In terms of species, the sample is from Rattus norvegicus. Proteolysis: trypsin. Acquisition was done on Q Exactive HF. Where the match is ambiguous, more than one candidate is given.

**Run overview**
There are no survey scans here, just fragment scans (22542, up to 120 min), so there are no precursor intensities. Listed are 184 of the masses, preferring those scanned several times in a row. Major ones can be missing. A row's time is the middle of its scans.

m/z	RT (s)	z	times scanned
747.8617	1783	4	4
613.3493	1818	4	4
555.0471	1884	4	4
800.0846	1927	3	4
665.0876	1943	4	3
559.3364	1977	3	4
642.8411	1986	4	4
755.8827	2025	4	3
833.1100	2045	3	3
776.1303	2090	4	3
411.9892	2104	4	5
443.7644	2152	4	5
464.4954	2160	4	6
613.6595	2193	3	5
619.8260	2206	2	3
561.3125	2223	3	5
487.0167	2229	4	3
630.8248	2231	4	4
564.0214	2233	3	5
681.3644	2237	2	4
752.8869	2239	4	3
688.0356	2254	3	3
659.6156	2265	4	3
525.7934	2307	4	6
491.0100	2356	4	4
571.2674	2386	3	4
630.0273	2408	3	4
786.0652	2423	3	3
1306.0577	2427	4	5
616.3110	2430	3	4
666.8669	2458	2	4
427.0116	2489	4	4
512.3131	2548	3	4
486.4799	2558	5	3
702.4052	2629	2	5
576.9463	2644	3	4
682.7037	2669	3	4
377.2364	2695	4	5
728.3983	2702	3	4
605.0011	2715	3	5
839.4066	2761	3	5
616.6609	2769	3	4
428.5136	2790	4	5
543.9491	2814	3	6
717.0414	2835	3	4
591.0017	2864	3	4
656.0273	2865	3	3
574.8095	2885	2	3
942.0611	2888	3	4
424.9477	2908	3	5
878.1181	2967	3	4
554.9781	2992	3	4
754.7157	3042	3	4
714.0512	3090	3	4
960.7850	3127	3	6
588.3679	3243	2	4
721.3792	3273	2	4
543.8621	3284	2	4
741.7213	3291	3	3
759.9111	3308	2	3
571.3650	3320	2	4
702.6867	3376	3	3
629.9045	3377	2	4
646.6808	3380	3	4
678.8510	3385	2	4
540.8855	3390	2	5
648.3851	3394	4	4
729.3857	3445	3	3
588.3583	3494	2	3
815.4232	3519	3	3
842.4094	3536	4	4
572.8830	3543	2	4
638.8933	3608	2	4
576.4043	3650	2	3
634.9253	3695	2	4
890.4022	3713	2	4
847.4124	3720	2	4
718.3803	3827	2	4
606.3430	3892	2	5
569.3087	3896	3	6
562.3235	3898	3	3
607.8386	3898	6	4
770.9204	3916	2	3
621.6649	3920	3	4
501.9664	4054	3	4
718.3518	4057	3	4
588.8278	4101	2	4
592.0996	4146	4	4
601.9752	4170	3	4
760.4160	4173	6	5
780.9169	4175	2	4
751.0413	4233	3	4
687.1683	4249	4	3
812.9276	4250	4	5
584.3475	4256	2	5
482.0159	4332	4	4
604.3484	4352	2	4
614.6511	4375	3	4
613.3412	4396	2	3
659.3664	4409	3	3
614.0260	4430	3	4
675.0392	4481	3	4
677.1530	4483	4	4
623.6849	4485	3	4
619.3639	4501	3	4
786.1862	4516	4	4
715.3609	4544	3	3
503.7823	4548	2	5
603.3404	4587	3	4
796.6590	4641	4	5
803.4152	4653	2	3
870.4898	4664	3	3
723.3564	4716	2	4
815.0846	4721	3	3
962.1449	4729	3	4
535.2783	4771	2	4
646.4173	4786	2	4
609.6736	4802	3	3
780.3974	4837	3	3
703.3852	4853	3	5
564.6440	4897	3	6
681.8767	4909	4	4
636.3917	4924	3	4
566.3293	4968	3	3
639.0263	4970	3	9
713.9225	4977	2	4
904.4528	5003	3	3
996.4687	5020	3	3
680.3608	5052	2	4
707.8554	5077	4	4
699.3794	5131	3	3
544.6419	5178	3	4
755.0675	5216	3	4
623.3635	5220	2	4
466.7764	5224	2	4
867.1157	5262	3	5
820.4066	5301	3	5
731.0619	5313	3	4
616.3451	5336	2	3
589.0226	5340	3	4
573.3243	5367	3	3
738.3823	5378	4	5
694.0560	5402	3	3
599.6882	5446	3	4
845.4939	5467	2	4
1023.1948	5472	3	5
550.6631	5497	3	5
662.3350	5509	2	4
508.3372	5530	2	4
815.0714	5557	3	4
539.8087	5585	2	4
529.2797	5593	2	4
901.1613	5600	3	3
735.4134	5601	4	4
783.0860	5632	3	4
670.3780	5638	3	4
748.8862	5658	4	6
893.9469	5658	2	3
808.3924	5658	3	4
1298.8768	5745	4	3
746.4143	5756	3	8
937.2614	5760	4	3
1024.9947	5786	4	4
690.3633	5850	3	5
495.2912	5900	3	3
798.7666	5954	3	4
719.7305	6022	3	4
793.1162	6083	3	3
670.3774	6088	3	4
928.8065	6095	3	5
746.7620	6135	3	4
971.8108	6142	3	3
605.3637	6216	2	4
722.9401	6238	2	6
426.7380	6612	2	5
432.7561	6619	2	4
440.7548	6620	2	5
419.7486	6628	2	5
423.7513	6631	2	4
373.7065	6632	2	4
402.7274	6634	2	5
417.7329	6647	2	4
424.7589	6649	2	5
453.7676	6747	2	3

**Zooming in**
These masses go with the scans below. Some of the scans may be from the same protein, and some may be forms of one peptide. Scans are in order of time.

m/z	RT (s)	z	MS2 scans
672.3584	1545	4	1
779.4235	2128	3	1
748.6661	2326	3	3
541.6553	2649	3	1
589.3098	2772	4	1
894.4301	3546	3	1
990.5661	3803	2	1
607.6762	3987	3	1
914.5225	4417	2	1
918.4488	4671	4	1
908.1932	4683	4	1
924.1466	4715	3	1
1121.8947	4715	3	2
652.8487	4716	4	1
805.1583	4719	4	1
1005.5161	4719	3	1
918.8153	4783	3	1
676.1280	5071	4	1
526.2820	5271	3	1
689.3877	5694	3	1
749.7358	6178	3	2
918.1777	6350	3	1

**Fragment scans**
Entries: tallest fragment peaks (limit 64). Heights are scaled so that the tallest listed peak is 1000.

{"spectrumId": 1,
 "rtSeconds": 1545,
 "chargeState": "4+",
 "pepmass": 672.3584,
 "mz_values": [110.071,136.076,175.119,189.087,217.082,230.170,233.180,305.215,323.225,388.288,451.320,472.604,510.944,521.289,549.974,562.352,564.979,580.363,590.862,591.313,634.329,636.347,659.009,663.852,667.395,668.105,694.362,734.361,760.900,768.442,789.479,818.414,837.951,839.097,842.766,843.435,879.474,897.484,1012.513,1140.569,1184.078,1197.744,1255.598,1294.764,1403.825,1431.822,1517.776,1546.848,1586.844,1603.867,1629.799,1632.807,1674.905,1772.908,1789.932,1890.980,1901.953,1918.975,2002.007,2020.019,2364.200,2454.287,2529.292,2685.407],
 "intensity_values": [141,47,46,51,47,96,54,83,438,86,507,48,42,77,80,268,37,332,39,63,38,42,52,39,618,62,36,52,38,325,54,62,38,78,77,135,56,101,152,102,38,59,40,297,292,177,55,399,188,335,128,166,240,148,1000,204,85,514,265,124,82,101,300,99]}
Proposed sequence: [TMTpro]-K[TMTpro]ELNSNHDGADETSEK[TMTpro] [99%]
Source protein: Isoform 2 of Protein SET (Set, Q63945-2) (or a close relative)
Fragment ions: 451.320 (y_1), 580.363 (y_2), 667.395 (y_3), 768.442 (y_4), 897.484 (y_5), 1012.513 (y_6), 1140.569 (y_8), 1255.598 (y_9), 590.862 (b_5 2+), 1294.764 (b_6), 1431.822 (b_7), 1546.848 (b_8), 1603.867 (b_9), 1674.905 (b_10), 837.951 (b_10 2+), 1789.932 (b_11), 1918.975 (b_12), 2020.019 (b_13), 562.352 (y_2-H2O), 879.474 (y_5-H2O), 1586.844 (b_9-NH3), 1772.908 (b_11-NH3), 1901.953 (b_12-NH3), 2002.007 (b_13-H2O), 1403.825 (a_7), 1890.980 (a_12), 668.105 (p-NH3 4+), 189.087 (TS internal), 217.082 (SE internal), 110.071 (immonium H), 305.215 (cleaved tag)

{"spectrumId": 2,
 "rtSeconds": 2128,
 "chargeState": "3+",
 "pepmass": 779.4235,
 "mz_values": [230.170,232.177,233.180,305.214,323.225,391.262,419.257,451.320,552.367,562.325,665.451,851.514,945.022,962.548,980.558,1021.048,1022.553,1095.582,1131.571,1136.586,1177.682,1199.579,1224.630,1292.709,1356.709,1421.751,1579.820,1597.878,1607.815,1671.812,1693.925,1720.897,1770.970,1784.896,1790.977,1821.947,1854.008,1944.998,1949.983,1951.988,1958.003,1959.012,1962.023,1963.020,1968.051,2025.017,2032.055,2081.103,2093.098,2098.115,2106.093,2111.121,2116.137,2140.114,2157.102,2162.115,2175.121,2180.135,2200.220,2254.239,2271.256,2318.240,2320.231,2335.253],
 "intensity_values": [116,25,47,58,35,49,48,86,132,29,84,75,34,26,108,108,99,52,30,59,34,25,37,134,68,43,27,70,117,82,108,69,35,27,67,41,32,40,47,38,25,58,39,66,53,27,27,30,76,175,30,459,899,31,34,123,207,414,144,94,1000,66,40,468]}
Proposed sequence: [TMTpro]-NM[Oxidation]NK[TMTpro]EDEGEITK[TMTpro] [90%]
Source protein: Tenascin (Tnc, B2LYI9)
Fragment ions: 451.320 (y_1), 552.367 (y_2), 665.451 (y_3), 851.514 (y_5), 980.558 (y_6), 1095.582 (y_7), 1224.630 (y_8), 1770.970 (y_10), 419.257 (b_1), 1356.709 (b_6), 1671.812 (b_9), 1784.896 (b_10), 962.548 (y_6-H2O), 1854.008 (y_11-CH4SO), 1177.682 (b_5-CH4SO), 1292.709 (b_6-CH4SO), 1421.751 (b_7-CH4SO), 1607.815 (b_9-CH4SO), 1720.897 (b_10-CH4SO), 1821.947 (b_11-CH4SO), 391.262 (a_1), 305.214 (cleaved tag)

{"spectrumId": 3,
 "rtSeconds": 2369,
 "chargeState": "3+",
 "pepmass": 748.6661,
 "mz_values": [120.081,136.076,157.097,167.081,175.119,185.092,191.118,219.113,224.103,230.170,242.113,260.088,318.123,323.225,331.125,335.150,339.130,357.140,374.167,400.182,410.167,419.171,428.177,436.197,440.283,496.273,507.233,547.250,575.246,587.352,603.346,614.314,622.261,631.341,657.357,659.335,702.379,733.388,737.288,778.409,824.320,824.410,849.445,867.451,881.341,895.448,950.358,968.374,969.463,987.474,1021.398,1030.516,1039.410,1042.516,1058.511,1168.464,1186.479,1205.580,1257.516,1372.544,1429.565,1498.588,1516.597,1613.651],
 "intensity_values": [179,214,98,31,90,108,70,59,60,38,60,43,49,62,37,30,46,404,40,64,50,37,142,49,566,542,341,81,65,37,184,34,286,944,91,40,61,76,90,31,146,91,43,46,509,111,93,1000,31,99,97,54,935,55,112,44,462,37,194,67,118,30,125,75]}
Proposed sequence: [TMTpro]-YYPSGDAFASGSDDATC[Carbamidomethyl]R [99%]
Source protein: Guanine nucleotide-binding protein subunit beta-5 (Gnb5, P62882)
Fragment ions: 175.119 (y_1), 335.150 (y_2), 436.197 (y_3), 507.233 (y_4), 622.261 (y_5), 737.288 (y_6), 824.320 (y_7), 881.341 (y_8), 968.374 (y_9), 1039.410 (y_10), 1186.479 (y_11), 1257.516 (y_12), 1372.544 (y_13), 1429.565 (y_14), 1516.597 (y_15), 1613.651 (y_16), 631.341 (b_2), 987.474 (b_6), 1058.511 (b_7), 1205.580 (b_8), 318.123 (y_2-NH3), 419.171 (y_3-NH3), 950.358 (y_9-H2O), 1021.398 (y_10-H2O), 1168.464 (y_11-H2O), 1498.588 (y_15-H2O), 969.463 (b_6-H2O), 440.283 (a_1), 603.346 (a_2), 1030.516 (a_7), 157.097 (PS-CO internal), 167.081 (PS-H2O internal), 185.092 (PS internal), 191.118 (AF-CO internal), 219.113 (AF internal), 224.103 (PSG-H2O internal), 242.113 (PSG internal), 260.088 (SGD internal), 331.125 (SGDA internal), 357.140 (PSGD internal), 428.177 (PSGDA internal), 575.246 (PSGDAF internal), 120.081 (immonium F), 136.076 (immonium Y)

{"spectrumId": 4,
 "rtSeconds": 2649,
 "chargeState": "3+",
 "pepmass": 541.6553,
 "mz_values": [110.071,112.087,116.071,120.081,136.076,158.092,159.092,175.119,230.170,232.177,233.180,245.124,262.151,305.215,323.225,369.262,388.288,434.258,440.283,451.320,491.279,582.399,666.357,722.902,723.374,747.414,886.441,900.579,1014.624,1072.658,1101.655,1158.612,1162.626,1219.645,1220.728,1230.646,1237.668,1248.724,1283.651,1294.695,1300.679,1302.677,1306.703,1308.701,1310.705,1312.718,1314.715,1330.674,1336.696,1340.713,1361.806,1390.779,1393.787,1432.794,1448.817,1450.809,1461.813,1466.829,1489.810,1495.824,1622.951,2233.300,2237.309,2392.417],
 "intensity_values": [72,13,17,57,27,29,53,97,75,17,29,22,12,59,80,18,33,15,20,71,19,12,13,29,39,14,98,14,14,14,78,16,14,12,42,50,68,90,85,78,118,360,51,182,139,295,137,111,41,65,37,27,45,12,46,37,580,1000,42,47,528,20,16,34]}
Proposed sequence: [TMTpro]-K[TMTpro]YGGSFLSR [90%]
Source protein: IQ motif and Sec7 domain ArfGEF 2 (Iqsec2, A0A8I6GKX8)
Fragment ions: 175.119 (y_1), 262.151 (y_2), 666.357 (y_6), 723.374 (y_7), 886.441 (y_8), 369.262 (b_1 2+), 900.579 (b_2), 1014.624 (b_4), 1101.655 (b_5), 1248.724 (b_6), 1361.806 (b_7), 158.092 (y_1-NH3), 245.124 (y_2-NH3), 1220.728 (a_6), 1622.951 (p), 112.087 (immonium R-NH3), 120.081 (immonium F), 136.076 (immonium Y), 305.215 (cleaved tag)

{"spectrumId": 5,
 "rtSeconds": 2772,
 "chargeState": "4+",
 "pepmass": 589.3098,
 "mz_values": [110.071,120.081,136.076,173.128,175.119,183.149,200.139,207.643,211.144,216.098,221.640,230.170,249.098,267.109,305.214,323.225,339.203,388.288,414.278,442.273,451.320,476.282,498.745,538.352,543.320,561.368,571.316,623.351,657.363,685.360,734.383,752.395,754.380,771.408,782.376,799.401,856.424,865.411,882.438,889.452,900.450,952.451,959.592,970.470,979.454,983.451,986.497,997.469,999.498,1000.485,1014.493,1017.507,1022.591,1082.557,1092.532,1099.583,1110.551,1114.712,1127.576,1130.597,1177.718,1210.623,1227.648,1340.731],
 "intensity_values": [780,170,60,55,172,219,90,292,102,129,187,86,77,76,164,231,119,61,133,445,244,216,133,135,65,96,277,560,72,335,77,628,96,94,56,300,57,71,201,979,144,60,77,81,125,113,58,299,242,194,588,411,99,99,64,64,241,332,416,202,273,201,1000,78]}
Proposed sequence: [TMTpro]-HENNTNLPIQHEFSLTR [99%]
Source protein: Thy-1 membrane glycoprotein (Thy1, P01830)
Fragment ions: 175.119 (y_1), 476.282 (y_4), 623.351 (y_5), 752.395 (y_6), 889.452 (y_7), 1017.507 (y_8), 1130.597 (y_9), 1227.648 (y_10), 1340.731 (y_11), 442.273 (b_1), 221.640 (b_1 2+), 571.316 (b_2), 685.360 (b_3), 799.401 (b_4), 900.450 (b_5), 1014.493 (b_6), 1127.576 (b_7), 734.383 (y_6-H2O), 999.498 (y_8-H2O), 1000.485 (y_8-NH3), 1210.623 (y_10-NH3), 782.376 (b_4-NH3), 882.438 (b_5-H2O), 997.469 (b_6-NH3), 498.745 (b_6-H2O 2+), 1110.551 (b_7-NH3), 414.278 (a_1), 543.320 (a_2), 657.363 (a_3), 771.408 (a_4), 986.497 (a_6), 1099.583 (a_7), 183.149 (LP-CO internal), 211.144 (LP internal), 216.098 (NT internal), 249.098 (HE-H2O internal), 267.109 (HE internal), 339.203 (PIQ internal), 110.071 (immonium H), 120.081 (immonium F), 305.214 (cleaved tag)

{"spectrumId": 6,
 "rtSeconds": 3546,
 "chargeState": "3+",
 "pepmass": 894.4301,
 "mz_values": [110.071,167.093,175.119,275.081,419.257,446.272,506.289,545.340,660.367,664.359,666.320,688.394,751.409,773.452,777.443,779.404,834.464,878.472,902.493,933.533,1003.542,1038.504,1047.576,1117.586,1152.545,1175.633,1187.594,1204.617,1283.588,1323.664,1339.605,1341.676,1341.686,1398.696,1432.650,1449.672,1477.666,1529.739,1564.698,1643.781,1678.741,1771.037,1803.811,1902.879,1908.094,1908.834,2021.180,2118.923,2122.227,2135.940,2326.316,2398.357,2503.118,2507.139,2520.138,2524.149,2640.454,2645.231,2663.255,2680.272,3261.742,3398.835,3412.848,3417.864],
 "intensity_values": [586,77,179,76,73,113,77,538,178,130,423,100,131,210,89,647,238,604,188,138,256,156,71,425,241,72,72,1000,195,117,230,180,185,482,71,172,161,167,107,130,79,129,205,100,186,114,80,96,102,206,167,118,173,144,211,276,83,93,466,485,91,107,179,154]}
Proposed sequence: [TMTpro]-NSC[Carbamidomethyl]IVC[Carbamidomethyl]NMGHSNTEIDVASLR [99%]
Source protein: Adenosylhomocysteinase-like 2 (Ahcyl2, A0A8I6ABA9)
Fragment ions: 175.119 (y_1), 446.272 (y_4), 545.340 (y_5), 660.367 (y_6), 773.452 (y_7), 902.493 (y_8), 1003.542 (y_9), 1117.586 (y_10), 1204.617 (y_11), 1341.676 (y_12), 1398.696 (y_13), 1529.739 (y_14), 1643.781 (y_15), 1803.811 (y_16), 1902.879 (y_17), 419.257 (b_1), 506.289 (b_2), 666.320 (b_3), 779.404 (b_4), 878.472 (b_5), 1038.504 (b_6), 1152.545 (b_7), 1283.588 (b_8), 1477.666 (b_10), 1564.698 (b_11), 1678.741 (b_12), 1908.834 (b_14), 1187.594 (y_11-NH3), 1323.664 (y_12-H2O), 2118.923 (b_16-H2O), 751.409 (a_4), 1449.672 (a_10), 275.081 (C[Carbamidomethyl]N internal), 110.071 (immonium H)

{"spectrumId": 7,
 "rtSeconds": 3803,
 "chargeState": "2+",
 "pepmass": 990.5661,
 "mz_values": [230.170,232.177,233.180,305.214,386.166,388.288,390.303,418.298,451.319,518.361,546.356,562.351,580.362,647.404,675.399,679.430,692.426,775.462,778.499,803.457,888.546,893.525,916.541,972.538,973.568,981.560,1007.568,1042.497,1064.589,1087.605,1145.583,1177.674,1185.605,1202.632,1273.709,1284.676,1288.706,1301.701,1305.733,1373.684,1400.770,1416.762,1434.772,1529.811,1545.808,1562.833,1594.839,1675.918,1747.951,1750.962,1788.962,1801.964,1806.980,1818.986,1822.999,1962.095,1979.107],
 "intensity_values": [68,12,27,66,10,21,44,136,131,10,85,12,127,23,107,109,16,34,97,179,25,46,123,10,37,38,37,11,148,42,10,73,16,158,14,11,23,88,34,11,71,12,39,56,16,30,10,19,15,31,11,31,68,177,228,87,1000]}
Proposed sequence: [TMTpro]-LQEQLGNDVVEK[TMTpro] [99%]
Source protein: Phosphomannomutase (Pmm2, B5DF46)
Fragment ions: 451.319 (y_1), 580.362 (y_2), 679.430 (y_3), 778.499 (y_4), 893.525 (y_5), 1007.568 (y_6), 1064.589 (y_7), 1177.674 (y_8), 1305.733 (y_9), 1434.772 (y_10), 1562.833 (y_11), 418.298 (b_1), 546.356 (b_2), 675.399 (b_3), 803.457 (b_4), 916.541 (b_5), 973.568 (b_6), 1087.605 (b_7), 1202.632 (b_8), 1301.701 (b_9), 1400.770 (b_10), 1529.811 (b_11), 562.351 (y_2-H2O), 1288.706 (y_9-NH3), 1416.762 (y_10-H2O), 1545.808 (y_11-NH3), 1185.605 (b_8-NH3), 1284.676 (b_9-NH3), 390.303 (a_1), 518.361 (a_2), 647.404 (a_3), 775.462 (a_4), 888.546 (a_5), 1273.709 (a_9), 981.560 (p-H2O 2+), 386.166 (QEQ internal), 305.214 (cleaved tag)

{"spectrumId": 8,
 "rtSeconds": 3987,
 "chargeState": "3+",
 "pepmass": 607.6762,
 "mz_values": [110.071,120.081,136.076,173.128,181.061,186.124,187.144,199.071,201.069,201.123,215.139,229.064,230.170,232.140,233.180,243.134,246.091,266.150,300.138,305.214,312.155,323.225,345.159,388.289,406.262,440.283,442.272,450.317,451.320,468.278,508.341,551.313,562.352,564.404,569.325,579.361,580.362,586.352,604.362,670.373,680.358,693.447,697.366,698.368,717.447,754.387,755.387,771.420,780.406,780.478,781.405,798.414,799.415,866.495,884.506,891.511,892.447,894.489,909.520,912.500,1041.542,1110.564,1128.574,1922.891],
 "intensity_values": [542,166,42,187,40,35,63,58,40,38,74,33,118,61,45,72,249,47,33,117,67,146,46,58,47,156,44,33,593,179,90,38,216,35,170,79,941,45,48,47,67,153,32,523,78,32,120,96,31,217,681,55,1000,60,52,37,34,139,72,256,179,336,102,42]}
Proposed sequence: [TMTpro]-YTETLESIEK[TMTpro] [99%]
Source protein: Vav guanine nucleotide exchange factor 3 (Vav3, F1LWB1)
Fragment ions: 451.320 (y_1), 580.362 (y_2), 693.447 (y_3), 780.478 (y_4), 909.520 (y_5), 468.278 (b_1), 569.325 (b_2), 698.368 (b_3), 799.415 (b_4), 912.500 (b_5), 1041.542 (b_6), 1128.574 (b_7), 562.352 (y_2-H2O), 891.511 (y_5-H2O), 551.313 (b_2-H2O), 680.358 (b_3-H2O), 781.405 (b_4-H2O), 894.489 (b_5-H2O), 1110.564 (b_7-H2O), 440.283 (a_1), 670.373 (a_3), 771.420 (a_4), 884.506 (a_5), 173.128 (SI-CO internal), 187.144 (TL-CO internal), 201.123 (SI internal), 215.139 (TL internal), 243.134 (LE internal), 136.076 (immonium Y), 305.214 (cleaved tag)

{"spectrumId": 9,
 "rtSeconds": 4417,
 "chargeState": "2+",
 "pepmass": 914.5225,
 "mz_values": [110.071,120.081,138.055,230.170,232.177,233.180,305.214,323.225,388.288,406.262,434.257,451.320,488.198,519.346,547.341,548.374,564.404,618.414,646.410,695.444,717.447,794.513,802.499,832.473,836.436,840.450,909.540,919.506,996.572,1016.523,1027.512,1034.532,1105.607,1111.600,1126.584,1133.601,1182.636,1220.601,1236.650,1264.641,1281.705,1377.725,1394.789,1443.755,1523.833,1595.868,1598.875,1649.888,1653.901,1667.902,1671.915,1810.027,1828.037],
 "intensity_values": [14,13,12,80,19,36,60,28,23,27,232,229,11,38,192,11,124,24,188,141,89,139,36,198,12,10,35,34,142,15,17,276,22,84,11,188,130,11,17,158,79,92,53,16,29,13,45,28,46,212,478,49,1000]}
Proposed sequence: [TMTpro]-EIVADSDVMLK[TMTpro] [99%]
Source protein: 5'-nucleotidase (Nt5c3a, A6K120)
Fragment ions: 451.320 (y_1), 564.404 (y_2), 695.444 (y_3), 794.513 (y_4), 909.540 (y_5), 996.572 (y_6), 1111.600 (y_7), 1182.636 (y_8), 1281.705 (y_9), 1394.789 (y_10), 434.257 (b_1), 547.341 (b_2), 646.410 (b_3), 717.447 (b_4), 832.473 (b_5), 919.506 (b_6), 1034.532 (b_7), 1133.601 (b_8), 1264.641 (b_9), 1377.725 (b_10), 1016.523 (b_7-H2O), 406.262 (a_1), 519.346 (a_2), 618.414 (a_3), 1105.607 (a_8), 1236.650 (a_9), 1828.037 (p), 305.214 (cleaved tag)

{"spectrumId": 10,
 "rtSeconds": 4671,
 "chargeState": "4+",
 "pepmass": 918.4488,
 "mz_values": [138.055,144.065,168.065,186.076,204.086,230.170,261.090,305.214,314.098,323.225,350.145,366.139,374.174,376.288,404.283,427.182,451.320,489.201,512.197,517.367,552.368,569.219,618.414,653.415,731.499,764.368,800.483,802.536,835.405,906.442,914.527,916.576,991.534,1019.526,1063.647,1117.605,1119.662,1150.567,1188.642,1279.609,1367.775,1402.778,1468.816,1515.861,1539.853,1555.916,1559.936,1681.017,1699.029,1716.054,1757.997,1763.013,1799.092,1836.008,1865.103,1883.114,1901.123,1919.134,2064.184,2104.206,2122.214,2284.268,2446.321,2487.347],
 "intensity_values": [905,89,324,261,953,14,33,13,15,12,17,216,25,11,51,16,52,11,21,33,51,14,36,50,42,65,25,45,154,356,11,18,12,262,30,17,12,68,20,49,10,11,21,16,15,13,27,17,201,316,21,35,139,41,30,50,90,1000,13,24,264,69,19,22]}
Proposed sequence: [TMTpro]-VLTLANFTTK[TMTpro] plus an N-glycan near 1955 Da; its composition is open [90%]
Source protein: Thy-1 membrane glycoprotein (Thy1, P01830)
Fragment ions: 451.320 (y_1), 552.368 (y_2), 653.415 (y_3), 800.483 (y_4), 914.527 (y_5), 404.283 (b_1), 517.367 (b_2), 618.414 (b_3), 731.499 (b_4), 802.536 (b_5), 916.576 (b_6), 1063.647 (b_7), 376.288 (a_1), 138.055 (oxonium HexNAc fragment), 144.065 (oxonium HexNAc fragment), 168.065 (oxonium HexNAc-2H2O), 186.076 (oxonium HexNAc-H2O), 204.086 (oxonium HexNAc), 366.139 (oxonium HexHexNAc), 1716.054 (Y0), 1919.134 (Y1), 2122.214 (Y2), 2284.268 (Y3), 2446.321 (Y4), 305.214 (cleaved tag)

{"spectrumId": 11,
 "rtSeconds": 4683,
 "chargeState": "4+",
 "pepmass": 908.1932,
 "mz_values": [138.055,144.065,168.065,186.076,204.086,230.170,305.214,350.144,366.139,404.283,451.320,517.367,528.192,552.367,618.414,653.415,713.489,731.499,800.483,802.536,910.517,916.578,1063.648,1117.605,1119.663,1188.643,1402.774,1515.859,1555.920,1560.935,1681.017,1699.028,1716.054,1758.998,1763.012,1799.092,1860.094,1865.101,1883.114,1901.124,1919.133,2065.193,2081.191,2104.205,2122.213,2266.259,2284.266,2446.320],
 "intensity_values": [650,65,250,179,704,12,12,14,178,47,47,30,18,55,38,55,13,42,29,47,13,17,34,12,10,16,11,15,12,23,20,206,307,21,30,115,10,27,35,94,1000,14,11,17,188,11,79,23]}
Proposed sequence: [TMTpro]-VLTLANFTTK[TMTpro] carrying about 1914 Da of N-glycan of unsettled composition [90%]
Source protein: Thy-1 membrane glycoprotein (Thy1, P01830)
Fragment ions: 451.320 (y_1), 552.367 (y_2), 653.415 (y_3), 800.483 (y_4), 404.283 (b_1), 517.367 (b_2), 618.414 (b_3), 731.499 (b_4), 802.536 (b_5), 916.578 (b_6), 1063.648 (b_7), 713.489 (b_4-H2O), 138.055 (oxonium HexNAc fragment), 144.065 (oxonium HexNAc fragment), 168.065 (oxonium HexNAc-2H2O), 186.076 (oxonium HexNAc-H2O), 204.086 (oxonium HexNAc), 366.139 (oxonium HexHexNAc), 528.192 (oxonium Hex2HexNAc), 1716.054 (Y0), 1919.133 (Y1), 2122.213 (Y2), 2284.266 (Y3), 2446.320 (Y4), 305.214 (cleaved tag)

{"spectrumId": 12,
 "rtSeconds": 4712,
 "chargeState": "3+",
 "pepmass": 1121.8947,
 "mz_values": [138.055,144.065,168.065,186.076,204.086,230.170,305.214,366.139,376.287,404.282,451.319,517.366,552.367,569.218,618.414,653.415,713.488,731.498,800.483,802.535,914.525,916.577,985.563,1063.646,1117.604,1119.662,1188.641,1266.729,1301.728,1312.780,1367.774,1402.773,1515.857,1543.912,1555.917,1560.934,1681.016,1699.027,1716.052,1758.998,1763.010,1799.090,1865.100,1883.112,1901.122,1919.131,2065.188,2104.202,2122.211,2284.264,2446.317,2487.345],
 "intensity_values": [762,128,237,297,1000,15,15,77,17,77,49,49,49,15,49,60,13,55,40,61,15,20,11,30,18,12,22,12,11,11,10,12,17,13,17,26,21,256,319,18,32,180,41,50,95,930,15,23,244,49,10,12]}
Proposed sequence: [TMTpro]-VLTLAN[Glycan:HexNAc5Hex3Fuc1]FTTK[TMTpro] [90%]
Source protein: Thy-1 membrane glycoprotein (Thy1, P01830)
Fragment ions: 451.319 (y_1), 552.367 (y_2), 653.415 (y_3), 800.483 (y_4), 914.525 (y_5), 985.563 (y_6), 1312.780 (y_9), 404.282 (b_1), 517.366 (b_2), 618.414 (b_3), 731.498 (b_4), 802.535 (b_5), 916.577 (b_6), 1063.646 (b_7), 713.488 (b_4-H2O), 376.287 (a_1), 138.055 (oxonium HexNAc fragment), 144.065 (oxonium HexNAc fragment), 168.065 (oxonium HexNAc-2H2O), 186.076 (oxonium HexNAc-H2O), 204.086 (oxonium HexNAc), 366.139 (oxonium HexHexNAc), 1716.052 (Y0), 1919.131 (Y1), 2065.188 (Y1+Fuc), 2122.211 (Y2), 2284.264 (Y3), 2446.317 (Y4), 305.214 (cleaved tag)

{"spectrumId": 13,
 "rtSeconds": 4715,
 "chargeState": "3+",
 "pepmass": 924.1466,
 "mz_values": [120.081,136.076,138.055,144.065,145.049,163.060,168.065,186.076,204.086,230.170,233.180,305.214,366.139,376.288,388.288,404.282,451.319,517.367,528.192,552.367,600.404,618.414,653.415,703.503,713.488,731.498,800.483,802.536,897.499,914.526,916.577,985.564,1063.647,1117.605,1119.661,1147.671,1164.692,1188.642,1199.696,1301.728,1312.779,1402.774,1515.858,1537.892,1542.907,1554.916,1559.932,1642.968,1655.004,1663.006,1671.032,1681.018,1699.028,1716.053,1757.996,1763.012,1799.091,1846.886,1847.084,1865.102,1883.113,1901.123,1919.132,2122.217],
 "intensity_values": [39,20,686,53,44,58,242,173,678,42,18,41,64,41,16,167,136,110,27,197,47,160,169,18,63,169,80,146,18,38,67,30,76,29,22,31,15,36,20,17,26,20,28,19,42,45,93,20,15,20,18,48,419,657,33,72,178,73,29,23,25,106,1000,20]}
Proposed sequence: [TMTpro]-VLTLAN[Glycan:HexNAc2Hex4]FTTK[TMTpro] [90%]
Source protein: Thy-1 membrane glycoprotein (Thy1, P01830)
Fragment ions: 451.319 (y_1), 552.367 (y_2), 653.415 (y_3), 800.483 (y_4), 914.526 (y_5), 985.564 (y_6), 1199.696 (y_8), 1312.779 (y_9), 404.282 (b_1), 517.367 (b_2), 618.414 (b_3), 731.498 (b_4), 802.536 (b_5), 916.577 (b_6), 1063.647 (b_7), 1164.692 (b_8), 897.499 (y_5-NH3), 600.404 (b_3-H2O), 713.488 (b_4-H2O), 1147.671 (b_8-NH3), 376.288 (a_1), 703.503 (a_4), 138.055 (oxonium HexNAc fragment), 144.065 (oxonium HexNAc fragment), 168.065 (oxonium HexNAc-2H2O), 186.076 (oxonium HexNAc-H2O), 204.086 (oxonium HexNAc), 366.139 (oxonium HexHexNAc), 528.192 (oxonium Hex2HexNAc), 1716.053 (Y0), 1919.132 (Y1), 2122.217 (Y2), 120.081 (immonium F), 305.214 (cleaved tag)

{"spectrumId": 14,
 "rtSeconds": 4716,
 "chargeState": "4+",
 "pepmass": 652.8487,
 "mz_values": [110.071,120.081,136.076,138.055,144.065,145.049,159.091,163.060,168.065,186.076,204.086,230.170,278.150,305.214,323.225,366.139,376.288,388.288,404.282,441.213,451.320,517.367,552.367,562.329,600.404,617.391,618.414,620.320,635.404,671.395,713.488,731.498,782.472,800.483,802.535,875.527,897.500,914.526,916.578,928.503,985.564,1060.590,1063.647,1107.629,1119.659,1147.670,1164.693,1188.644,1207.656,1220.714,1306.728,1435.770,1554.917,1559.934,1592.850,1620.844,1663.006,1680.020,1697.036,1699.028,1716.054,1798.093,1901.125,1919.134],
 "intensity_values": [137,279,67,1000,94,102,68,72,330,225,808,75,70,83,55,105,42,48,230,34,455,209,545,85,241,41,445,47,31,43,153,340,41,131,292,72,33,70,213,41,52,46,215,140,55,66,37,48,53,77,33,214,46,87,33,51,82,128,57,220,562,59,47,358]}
Proposed sequence: [TMTpro]-VLTLAN[Glycan:HexNAc2Hex3]FTTK[TMTpro] [90%]
Source protein: Thy-1 membrane glycoprotein (Thy1, P01830)
Fragment ions: 451.320 (y_1), 552.367 (y_2), 800.483 (y_4), 914.526 (y_5), 985.564 (y_6), 404.282 (b_1), 517.367 (b_2), 618.414 (b_3), 731.498 (b_4), 802.535 (b_5), 916.578 (b_6), 1063.647 (b_7), 1164.693 (b_8), 635.404 (y_3-H2O), 782.472 (y_4-H2O), 897.500 (y_5-NH3), 600.404 (b_3-H2O), 713.488 (b_4-H2O), 1147.670 (b_8-NH3), 376.288 (a_1), 138.055 (oxonium HexNAc fragment), 144.065 (oxonium HexNAc fragment), 168.065 (oxonium HexNAc-2H2O), 186.076 (oxonium HexNAc-H2O), 204.086 (oxonium HexNAc), 366.139 (oxonium HexHexNAc), 1716.054 (Y0), 1919.134 (Y1), 120.081 (immonium F), 305.214 (cleaved tag)

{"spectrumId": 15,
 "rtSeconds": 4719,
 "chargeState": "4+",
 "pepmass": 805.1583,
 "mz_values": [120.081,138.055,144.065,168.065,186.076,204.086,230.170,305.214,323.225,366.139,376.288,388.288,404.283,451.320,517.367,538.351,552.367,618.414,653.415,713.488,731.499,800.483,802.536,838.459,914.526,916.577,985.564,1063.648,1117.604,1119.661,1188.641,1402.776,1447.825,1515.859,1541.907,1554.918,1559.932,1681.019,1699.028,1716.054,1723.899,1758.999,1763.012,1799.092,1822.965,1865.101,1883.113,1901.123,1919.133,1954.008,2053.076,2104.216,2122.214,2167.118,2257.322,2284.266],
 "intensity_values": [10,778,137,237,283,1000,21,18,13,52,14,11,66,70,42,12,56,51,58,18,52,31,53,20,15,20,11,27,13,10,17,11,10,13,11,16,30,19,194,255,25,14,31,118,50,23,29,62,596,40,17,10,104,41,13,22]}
Proposed sequence: [TMTpro]-VLTLAN[Glycan:HexNAc5Hex3]FTTK[TMTpro] [90%]
Source protein: Thy-1 membrane glycoprotein (Thy1, P01830)
Fragment ions: 451.320 (y_1), 552.367 (y_2), 653.415 (y_3), 800.483 (y_4), 914.526 (y_5), 985.564 (y_6), 404.283 (b_1), 517.367 (b_2), 618.414 (b_3), 731.499 (b_4), 802.536 (b_5), 916.577 (b_6), 1063.648 (b_7), 713.488 (b_4-H2O), 376.288 (a_1), 138.055 (oxonium HexNAc fragment), 144.065 (oxonium HexNAc fragment), 168.065 (oxonium HexNAc-2H2O), 186.076 (oxonium HexNAc-H2O), 204.086 (oxonium HexNAc), 366.139 (oxonium HexHexNAc), 1716.054 (Y0), 1919.133 (Y1), 2122.214 (Y2), 2284.266 (Y3), 120.081 (immonium F), 305.214 (cleaved tag)

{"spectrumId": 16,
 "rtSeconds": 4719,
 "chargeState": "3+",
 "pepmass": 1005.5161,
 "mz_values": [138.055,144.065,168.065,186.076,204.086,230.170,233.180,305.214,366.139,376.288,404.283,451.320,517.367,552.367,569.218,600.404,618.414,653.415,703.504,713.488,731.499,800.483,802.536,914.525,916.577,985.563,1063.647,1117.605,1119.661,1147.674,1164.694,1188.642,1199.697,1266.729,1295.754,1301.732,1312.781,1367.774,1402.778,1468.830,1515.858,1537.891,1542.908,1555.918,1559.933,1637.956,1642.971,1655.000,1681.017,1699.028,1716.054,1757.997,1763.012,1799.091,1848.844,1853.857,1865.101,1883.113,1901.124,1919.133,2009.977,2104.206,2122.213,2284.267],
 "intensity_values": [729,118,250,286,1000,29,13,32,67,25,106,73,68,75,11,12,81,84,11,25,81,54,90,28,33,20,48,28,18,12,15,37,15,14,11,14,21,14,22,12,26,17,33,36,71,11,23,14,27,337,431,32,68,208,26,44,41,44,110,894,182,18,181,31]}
Proposed sequence: [TMTpro]-VLTLAN[Glycan:HexNAc4Hex3]FTTK[TMTpro] [90%]
Source protein: Thy-1 membrane glycoprotein (Thy1, P01830)
Fragment ions: 451.320 (y_1), 552.367 (y_2), 653.415 (y_3), 800.483 (y_4), 914.525 (y_5), 985.563 (y_6), 1199.697 (y_8), 1312.781 (y_9), 404.283 (b_1), 517.367 (b_2), 618.414 (b_3), 731.499 (b_4), 802.536 (b_5), 916.577 (b_6), 1063.647 (b_7), 1164.694 (b_8), 1295.754 (y_9-NH3), 600.404 (b_3-H2O), 713.488 (b_4-H2O), 1147.674 (b_8-NH3), 376.288 (a_1), 703.504 (a_4), 138.055 (oxonium HexNAc fragment), 144.065 (oxonium HexNAc fragment), 168.065 (oxonium HexNAc-2H2O), 186.076 (oxonium HexNAc-H2O), 204.086 (oxonium HexNAc), 366.139 (oxonium HexHexNAc), 1716.054 (Y0), 1919.133 (Y1), 2122.213 (Y2), 2284.267 (Y3), 305.214 (cleaved tag)

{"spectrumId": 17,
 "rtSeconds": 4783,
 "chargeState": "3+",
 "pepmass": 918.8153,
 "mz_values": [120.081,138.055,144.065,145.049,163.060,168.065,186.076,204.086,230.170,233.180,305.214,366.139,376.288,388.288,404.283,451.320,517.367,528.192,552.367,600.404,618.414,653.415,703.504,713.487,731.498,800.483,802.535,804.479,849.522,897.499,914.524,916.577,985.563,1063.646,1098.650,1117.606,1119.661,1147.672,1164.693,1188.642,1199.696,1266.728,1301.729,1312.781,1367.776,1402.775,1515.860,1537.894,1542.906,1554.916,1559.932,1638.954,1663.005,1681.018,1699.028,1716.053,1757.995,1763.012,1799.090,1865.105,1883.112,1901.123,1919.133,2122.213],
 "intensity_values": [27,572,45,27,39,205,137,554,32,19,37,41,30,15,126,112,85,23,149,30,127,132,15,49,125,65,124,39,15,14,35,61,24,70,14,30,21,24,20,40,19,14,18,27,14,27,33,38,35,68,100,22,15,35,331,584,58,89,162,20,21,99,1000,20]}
Proposed sequence: [TMTpro]-VLTLANFTTK[TMTpro], glycosylated (about 1038 Da of glycan, composition uncertain) [90%]
Source protein: Thy-1 membrane glycoprotein (Thy1, P01830)
Fragment ions: 451.320 (y_1), 552.367 (y_2), 653.415 (y_3), 800.483 (y_4), 914.524 (y_5), 985.563 (y_6), 1098.650 (y_7), 1199.696 (y_8), 1312.781 (y_9), 404.283 (b_1), 517.367 (b_2), 618.414 (b_3), 731.498 (b_4), 802.535 (b_5), 916.577 (b_6), 1063.646 (b_7), 1164.693 (b_8), 897.499 (y_5-NH3), 600.404 (b_3-H2O), 713.487 (b_4-H2O), 1147.672 (b_8-NH3), 376.288 (a_1), 703.504 (a_4), 138.055 (oxonium HexNAc fragment), 144.065 (oxonium HexNAc fragment), 168.065 (oxonium HexNAc-2H2O), 186.076 (oxonium HexNAc-H2O), 204.086 (oxonium HexNAc), 366.139 (oxonium HexHexNAc), 528.192 (oxonium Hex2HexNAc), 1716.053 (Y0), 1919.133 (Y1), 2122.213 (Y2), 120.081 (immonium F), 305.214 (cleaved tag)

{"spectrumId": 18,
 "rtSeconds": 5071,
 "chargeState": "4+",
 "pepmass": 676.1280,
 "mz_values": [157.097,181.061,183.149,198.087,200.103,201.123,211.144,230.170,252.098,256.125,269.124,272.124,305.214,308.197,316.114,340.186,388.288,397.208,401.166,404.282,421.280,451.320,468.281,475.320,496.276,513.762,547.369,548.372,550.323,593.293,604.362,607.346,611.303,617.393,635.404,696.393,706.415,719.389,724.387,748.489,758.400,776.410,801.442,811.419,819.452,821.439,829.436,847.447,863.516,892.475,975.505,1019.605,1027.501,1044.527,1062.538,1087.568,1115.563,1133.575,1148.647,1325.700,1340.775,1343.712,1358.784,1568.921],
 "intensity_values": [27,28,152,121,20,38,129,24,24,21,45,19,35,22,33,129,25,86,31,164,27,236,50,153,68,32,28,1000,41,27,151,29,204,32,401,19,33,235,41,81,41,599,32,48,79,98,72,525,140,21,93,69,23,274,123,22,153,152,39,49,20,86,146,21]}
Proposed sequence: [TMTpro]-VAEN[Deamidated]GAQSAPLPLEGVDISPK[TMTpro] [99%]
Source protein: Peptidyl-prolyl cis-trans isomerase FKBP4 (Fkbp4, Q9QVC8)
Fragment ions: 451.320 (y_1), 548.372 (y_2), 635.404 (y_3), 748.489 (y_4), 863.516 (y_5), 1019.605 (y_7), 1148.647 (y_8), 1358.784 (y_10), 1568.921 (y_12), 404.282 (b_1), 475.320 (b_2), 604.362 (b_3), 719.389 (b_4), 776.410 (b_5), 847.447 (b_6), 975.505 (b_7), 1062.538 (b_8), 1133.575 (b_9), 1343.712 (b_11), 617.393 (y_3-H2O), 1340.775 (y_10-H2O), 758.400 (b_5-H2O), 829.436 (b_6-H2O), 1044.527 (b_8-H2O), 1115.563 (b_9-H2O), 1325.700 (b_11-H2O), 819.452 (a_6), 157.097 (GV internal), 183.149 (PL-CO internal), 200.103 (AQ internal), 201.123 (IS internal), 211.144 (PL internal), 272.124 (GVD internal), 308.197 (PLP internal), 316.114 (AEN[Deamidated] internal), 340.186 (PLE internal), 397.208 (PLEG internal), 401.166 (EGVD internal), 421.280 (PLPL internal), 496.276 (PLEGV internal), 550.323 (PLPLE internal), 607.346 (PLPLEG internal), 611.303 (PLEGVD internal), 305.214 (cleaved tag)

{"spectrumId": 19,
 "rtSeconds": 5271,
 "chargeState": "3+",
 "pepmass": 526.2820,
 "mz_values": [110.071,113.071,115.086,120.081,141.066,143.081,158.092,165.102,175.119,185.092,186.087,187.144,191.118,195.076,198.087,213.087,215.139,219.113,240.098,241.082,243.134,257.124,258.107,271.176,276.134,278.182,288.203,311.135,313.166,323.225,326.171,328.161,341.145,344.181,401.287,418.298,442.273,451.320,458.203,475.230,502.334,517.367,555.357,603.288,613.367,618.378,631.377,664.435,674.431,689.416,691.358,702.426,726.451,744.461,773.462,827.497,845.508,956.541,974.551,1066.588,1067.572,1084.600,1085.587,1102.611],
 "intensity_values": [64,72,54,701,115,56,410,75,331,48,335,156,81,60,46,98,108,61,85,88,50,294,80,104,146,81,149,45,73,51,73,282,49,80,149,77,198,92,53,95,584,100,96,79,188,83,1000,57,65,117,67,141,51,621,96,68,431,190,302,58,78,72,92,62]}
Proposed sequence: NAAAFQETLETLIR [99%]
Source protein: Glypican 5 (Gpc5, A0ABK0LRH5)
Fragment ions: 175.119 (y_1), 288.203 (y_2), 401.287 (y_3), 502.334 (y_4), 631.377 (y_5), 744.461 (y_6), 845.508 (y_7), 974.551 (y_8), 1102.611 (y_9), 186.087 (b_2), 257.124 (b_3), 328.161 (b_4), 475.230 (b_5), 603.288 (b_6), 271.176 (y_2-NH3), 613.367 (y_5-H2O), 726.451 (y_6-H2O), 827.497 (y_7-H2O), 956.541 (y_8-H2O), 1084.600 (y_9-H2O), 1085.587 (y_9-NH3), 240.098 (b_3-NH3), 311.135 (b_4-NH3), 458.203 (b_5-NH3), 158.092 (a_2), 115.086 (AA-CO internal), 143.081 (AA internal), 187.144 (TL-CO internal), 191.118 (AF-CO internal), 215.139 (TL internal), 219.113 (AF internal), 243.134 (LE internal), 258.107 (QE internal), 276.134 (FQ internal), 326.171 (ETL-H2O internal), 344.181 (ETL internal), 120.081 (immonium F)

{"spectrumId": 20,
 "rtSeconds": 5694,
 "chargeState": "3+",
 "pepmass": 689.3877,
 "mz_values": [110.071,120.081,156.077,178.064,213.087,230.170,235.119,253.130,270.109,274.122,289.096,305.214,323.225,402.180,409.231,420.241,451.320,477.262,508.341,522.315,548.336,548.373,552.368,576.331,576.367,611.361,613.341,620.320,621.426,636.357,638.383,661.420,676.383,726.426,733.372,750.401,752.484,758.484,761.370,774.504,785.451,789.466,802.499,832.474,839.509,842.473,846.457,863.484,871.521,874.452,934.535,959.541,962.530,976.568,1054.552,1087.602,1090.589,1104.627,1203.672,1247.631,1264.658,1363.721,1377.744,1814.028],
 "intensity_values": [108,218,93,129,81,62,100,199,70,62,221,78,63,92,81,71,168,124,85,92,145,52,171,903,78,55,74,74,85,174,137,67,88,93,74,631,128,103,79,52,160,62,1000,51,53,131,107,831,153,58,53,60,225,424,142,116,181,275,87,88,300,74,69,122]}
Proposed sequence: [TMTpro]-DGVLLC[Carbamidomethyl]QLLNNLRPH [99%]
Source protein: Vav guanine nucleotide exchange factor 3 (Vav3, F1LWB1)
Fragment ions: 156.077 (y_1), 253.130 (y_2), 409.231 (y_3), 522.315 (y_4), 636.357 (y_5), 750.401 (y_6), 863.484 (y_7), 976.568 (y_8), 1104.627 (y_9), 1264.658 (y_10), 1377.744 (y_11), 420.241 (b_1), 477.262 (b_2), 576.331 (b_3), 802.499 (b_5), 962.530 (b_6), 1090.589 (b_7), 1203.672 (b_8), 1814.028 (b_13), 235.119 (y_2-H2O), 733.372 (y_6-NH3), 846.457 (y_7-NH3), 959.541 (y_8-NH3), 1087.602 (y_9-NH3), 1247.631 (y_10-NH3), 548.336 (a_3), 774.504 (a_5), 934.535 (a_6), 274.122 (LC[Carbamidomethyl] internal), 289.096 (C[Carbamidomethyl]Q internal), 402.180 (LC[Carbamidomethyl]Q internal), 110.071 (immonium H), 305.214 (cleaved tag)

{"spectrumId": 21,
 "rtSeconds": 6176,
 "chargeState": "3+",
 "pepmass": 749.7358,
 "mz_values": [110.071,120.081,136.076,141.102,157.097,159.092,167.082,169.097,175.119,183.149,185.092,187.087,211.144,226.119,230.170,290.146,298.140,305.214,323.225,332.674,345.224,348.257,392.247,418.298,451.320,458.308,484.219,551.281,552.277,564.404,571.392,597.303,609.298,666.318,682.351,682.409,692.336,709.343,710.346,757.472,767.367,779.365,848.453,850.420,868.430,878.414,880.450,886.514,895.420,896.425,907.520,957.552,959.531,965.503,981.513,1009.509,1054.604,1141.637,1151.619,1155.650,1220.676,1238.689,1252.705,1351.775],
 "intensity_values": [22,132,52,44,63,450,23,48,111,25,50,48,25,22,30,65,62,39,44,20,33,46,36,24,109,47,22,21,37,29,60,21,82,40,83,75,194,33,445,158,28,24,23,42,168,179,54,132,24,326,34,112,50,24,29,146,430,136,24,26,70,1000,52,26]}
Proposed sequence: [TMTpro]-SC[Carbamidomethyl]GTWLPSPAEWLLAVR [99%]
Source protein: L-aminoadipate-semialdehyde dehydrogenase-phosphopantetheinyl transferase (Aasdhppt, B2RYJ4)
Fragment ions: 175.119 (y_1), 345.224 (y_3), 458.308 (y_4), 571.392 (y_5), 757.472 (y_6), 886.514 (y_7), 957.552 (y_8), 1054.604 (y_9), 1141.637 (y_10), 1238.689 (y_11), 1351.775 (y_12), 392.247 (b_1), 552.277 (b_2), 609.298 (b_3), 710.346 (b_4), 896.425 (b_5), 1009.509 (b_6), 1220.676 (y_11-H2O), 692.336 (b_4-H2O), 878.414 (b_5-H2O), 682.351 (a_4), 868.430 (a_5), 981.513 (a_6), 141.102 (PA-CO internal), 157.097 (PS-CO internal), 167.082 (PS-H2O internal), 169.097 (PA internal), 183.149 (LP-CO internal), 185.092 (PS internal), 211.144 (LP internal), 298.140 (PAE internal), 484.219 (PAEW internal), 597.303 (PAEWL internal), 159.092 (immonium W), 305.214 (cleaved tag)

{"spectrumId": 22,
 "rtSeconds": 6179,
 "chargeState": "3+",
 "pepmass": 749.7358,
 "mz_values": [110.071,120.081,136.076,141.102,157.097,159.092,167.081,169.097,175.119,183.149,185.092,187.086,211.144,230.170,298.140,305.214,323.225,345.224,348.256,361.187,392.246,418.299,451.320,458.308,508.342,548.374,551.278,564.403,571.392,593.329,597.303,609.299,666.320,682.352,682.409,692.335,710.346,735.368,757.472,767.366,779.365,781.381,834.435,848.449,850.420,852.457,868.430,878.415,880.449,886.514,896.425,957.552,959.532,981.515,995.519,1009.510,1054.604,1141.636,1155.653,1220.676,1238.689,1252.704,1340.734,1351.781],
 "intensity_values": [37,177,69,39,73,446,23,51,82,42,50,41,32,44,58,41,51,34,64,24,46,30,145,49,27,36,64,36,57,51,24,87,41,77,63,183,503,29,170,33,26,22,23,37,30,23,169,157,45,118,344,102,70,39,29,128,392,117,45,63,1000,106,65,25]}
Same precursor as scan 21 and at about the same time. Shared peaks include that scan's y_5, y_6, y_7, y_8, y_9, y_10, y_11 and y_12.
Proposed sequence: [TMTpro]-SC[Carbamidomethyl]GTWLPSPAEWLLAVR [99%]
Source protein: L-aminoadipate-semialdehyde dehydrogenase-phosphopantetheinyl transferase (Aasdhppt, B2RYJ4)
Fragment ions: 175.119 (y_1), 345.224 (y_3), 458.308 (y_4), 571.392 (y_5), 757.472 (y_6), 886.514 (y_7), 957.552 (y_8), 1054.604 (y_9), 1141.636 (y_10), 1238.689 (y_11), 1351.781 (y_12), 392.246 (b_1), 609.299 (b_3), 710.346 (b_4), 896.425 (b_5), 1009.510 (b_6), 1220.676 (y_11-H2O), 692.335 (b_4-H2O), 878.415 (b_5-H2O), 682.352 (a_4), 868.430 (a_5), 981.515 (a_6), 141.102 (PA-CO internal), 157.097 (PS-CO internal), 167.081 (PS-H2O internal), 169.097 (PA internal), 183.149 (LP-CO internal), 185.092 (PS internal), 211.144 (LP internal), 298.140 (PAE internal), 597.303 (PAEWL internal), 159.092 (immonium W), 305.214 (cleaved tag)

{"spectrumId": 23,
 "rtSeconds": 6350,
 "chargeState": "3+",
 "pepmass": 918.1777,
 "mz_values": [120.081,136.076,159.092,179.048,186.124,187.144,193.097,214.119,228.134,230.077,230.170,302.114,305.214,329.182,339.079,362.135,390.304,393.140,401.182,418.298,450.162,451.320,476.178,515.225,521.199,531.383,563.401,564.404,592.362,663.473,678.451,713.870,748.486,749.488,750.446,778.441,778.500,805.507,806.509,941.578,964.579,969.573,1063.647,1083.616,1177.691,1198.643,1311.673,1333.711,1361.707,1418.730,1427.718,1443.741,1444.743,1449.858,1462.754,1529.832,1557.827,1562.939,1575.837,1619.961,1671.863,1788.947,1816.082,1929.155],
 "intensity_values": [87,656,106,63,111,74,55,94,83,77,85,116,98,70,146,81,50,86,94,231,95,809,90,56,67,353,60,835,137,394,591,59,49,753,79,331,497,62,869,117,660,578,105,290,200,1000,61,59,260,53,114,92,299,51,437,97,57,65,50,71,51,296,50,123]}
Proposed sequence: [TMTpro]-LLFAGYNDYTINVWDVLK[TMTpro] [99%]
Source protein: Guanine nucleotide-binding protein subunit beta-5 (Gnb5, P62882)
Fragment ions: 451.320 (y_1), 564.404 (y_2), 663.473 (y_3), 778.500 (y_4), 964.579 (y_5), 1063.647 (y_6), 1177.691 (y_7), 418.298 (b_1), 531.383 (b_2), 678.451 (b_3), 749.488 (b_4), 806.509 (b_5), 969.573 (b_6), 1083.616 (b_7), 1198.643 (b_8), 1361.707 (b_9), 1462.754 (b_10), 1575.837 (b_11), 1788.947 (b_13), 1444.743 (b_10-H2O), 1557.827 (b_11-H2O), 1671.863 (b_12-H2O), 390.304 (a_1), 941.578 (a_6), 1333.711 (a_9), 186.124 (NV-CO internal), 214.119 (NV internal), 228.134 (IN internal), 230.077 (ND internal), 302.114 (WD internal), 329.182 (TIN internal), 393.140 (YND internal), 401.182 (VWD internal), 450.162 (GYND internal), 515.225 (NVWD internal), 120.081 (immonium F), 136.076 (immonium Y), 159.092 (immonium W), 305.214 (cleaved tag)

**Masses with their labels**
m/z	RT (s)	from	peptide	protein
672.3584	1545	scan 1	[TMTpro]-K[TMTpro]ELNSNHDGADETSEK[TMTpro]	Set (or a close relative)
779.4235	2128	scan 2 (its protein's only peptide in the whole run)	[TMTpro]-NM[Oxidation]NK[TMTpro]EDEGEITK[TMTpro]	Tnc (rests on one peptide)
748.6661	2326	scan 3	[TMTpro]-YYPSGDAFASGSDDATC[Carbamidomethyl]R	Gnb5
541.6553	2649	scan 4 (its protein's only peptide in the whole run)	[TMTpro]-K[TMTpro]YGGSFLSR	Iqsec2 (rests on one peptide)
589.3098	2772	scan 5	[TMTpro]-HENNTNLPIQHEFSLTR	Thy1
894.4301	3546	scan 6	[TMTpro]-NSC[Carbamidomethyl]IVC[Carbamidomethyl]NMGHSNTEIDVASLR	Ahcyl2
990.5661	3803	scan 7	[TMTpro]-LQEQLGNDVVEK[TMTpro]	Pmm2
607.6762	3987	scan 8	[TMTpro]-YTETLESIEK[TMTpro]	Vav3
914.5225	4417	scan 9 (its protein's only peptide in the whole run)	[TMTpro]-EIVADSDVMLK[TMTpro]	Nt5c3a (rests on one peptide)
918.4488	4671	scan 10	[TMTpro]-VLTLANFTTK[TMTpro] with an N-glycan of about 1955 Da, composition not settled	Thy1
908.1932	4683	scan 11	[TMTpro]-VLTLANFTTK[TMTpro] plus an N-glycan near 1914 Da; its composition is open	Thy1
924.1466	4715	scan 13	[TMTpro]-VLTLAN[Glycan:HexNAc2Hex4]FTTK[TMTpro]	Thy1
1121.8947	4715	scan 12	[TMTpro]-VLTLAN[Glycan:HexNAc5Hex3Fuc1]FTTK[TMTpro]	Thy1
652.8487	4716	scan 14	[TMTpro]-VLTLAN[Glycan:HexNAc2Hex3]FTTK[TMTpro]	Thy1
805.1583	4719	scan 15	[TMTpro]-VLTLAN[Glycan:HexNAc5Hex3]FTTK[TMTpro]	Thy1
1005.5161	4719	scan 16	[TMTpro]-VLTLAN[Glycan:HexNAc4Hex3]FTTK[TMTpro]	Thy1
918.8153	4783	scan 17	[TMTpro]-VLTLANFTTK[TMTpro], glycosylated (about 1038 Da of glycan, composition uncertain)	Thy1
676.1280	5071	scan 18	[TMTpro]-VAEN[Deamidated]GAQSAPLPLEGVDISPK[TMTpro]	Fkbp4
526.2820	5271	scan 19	NAAAFQETLETLIR	Gpc5
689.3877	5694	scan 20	[TMTpro]-DGVLLC[Carbamidomethyl]QLLNNLRPH	Vav3
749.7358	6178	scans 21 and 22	[TMTpro]-SC[Carbamidomethyl]GTWLPSPAEWLLAVR	Aasdhppt
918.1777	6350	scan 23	[TMTpro]-LLFAGYNDYTINVWDVLK[TMTpro]	Gnb5

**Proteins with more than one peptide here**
- Scans 3 and 23: 2 peptides of Guanine nucleotide-binding protein subunit beta-5 (Gnb5, P62882). These scans cover residues 247-264 and 297-314 of its 353 residues.
- Scans 5, 10, 11, 12, 13, 14, 15, 16 and 17: 2 peptides of Thy-1 membrane glycoprotein (Thy1, P01830). These scans cover residues 40-56 and 88-97 of its 161 residues.
- Scans 8 and 20: 2 peptides of Vav guanine nucleotide exchange factor 3 (Vav3, F1LWB1). These scans cover residues 39-53 and 207-216 of its 875 residues.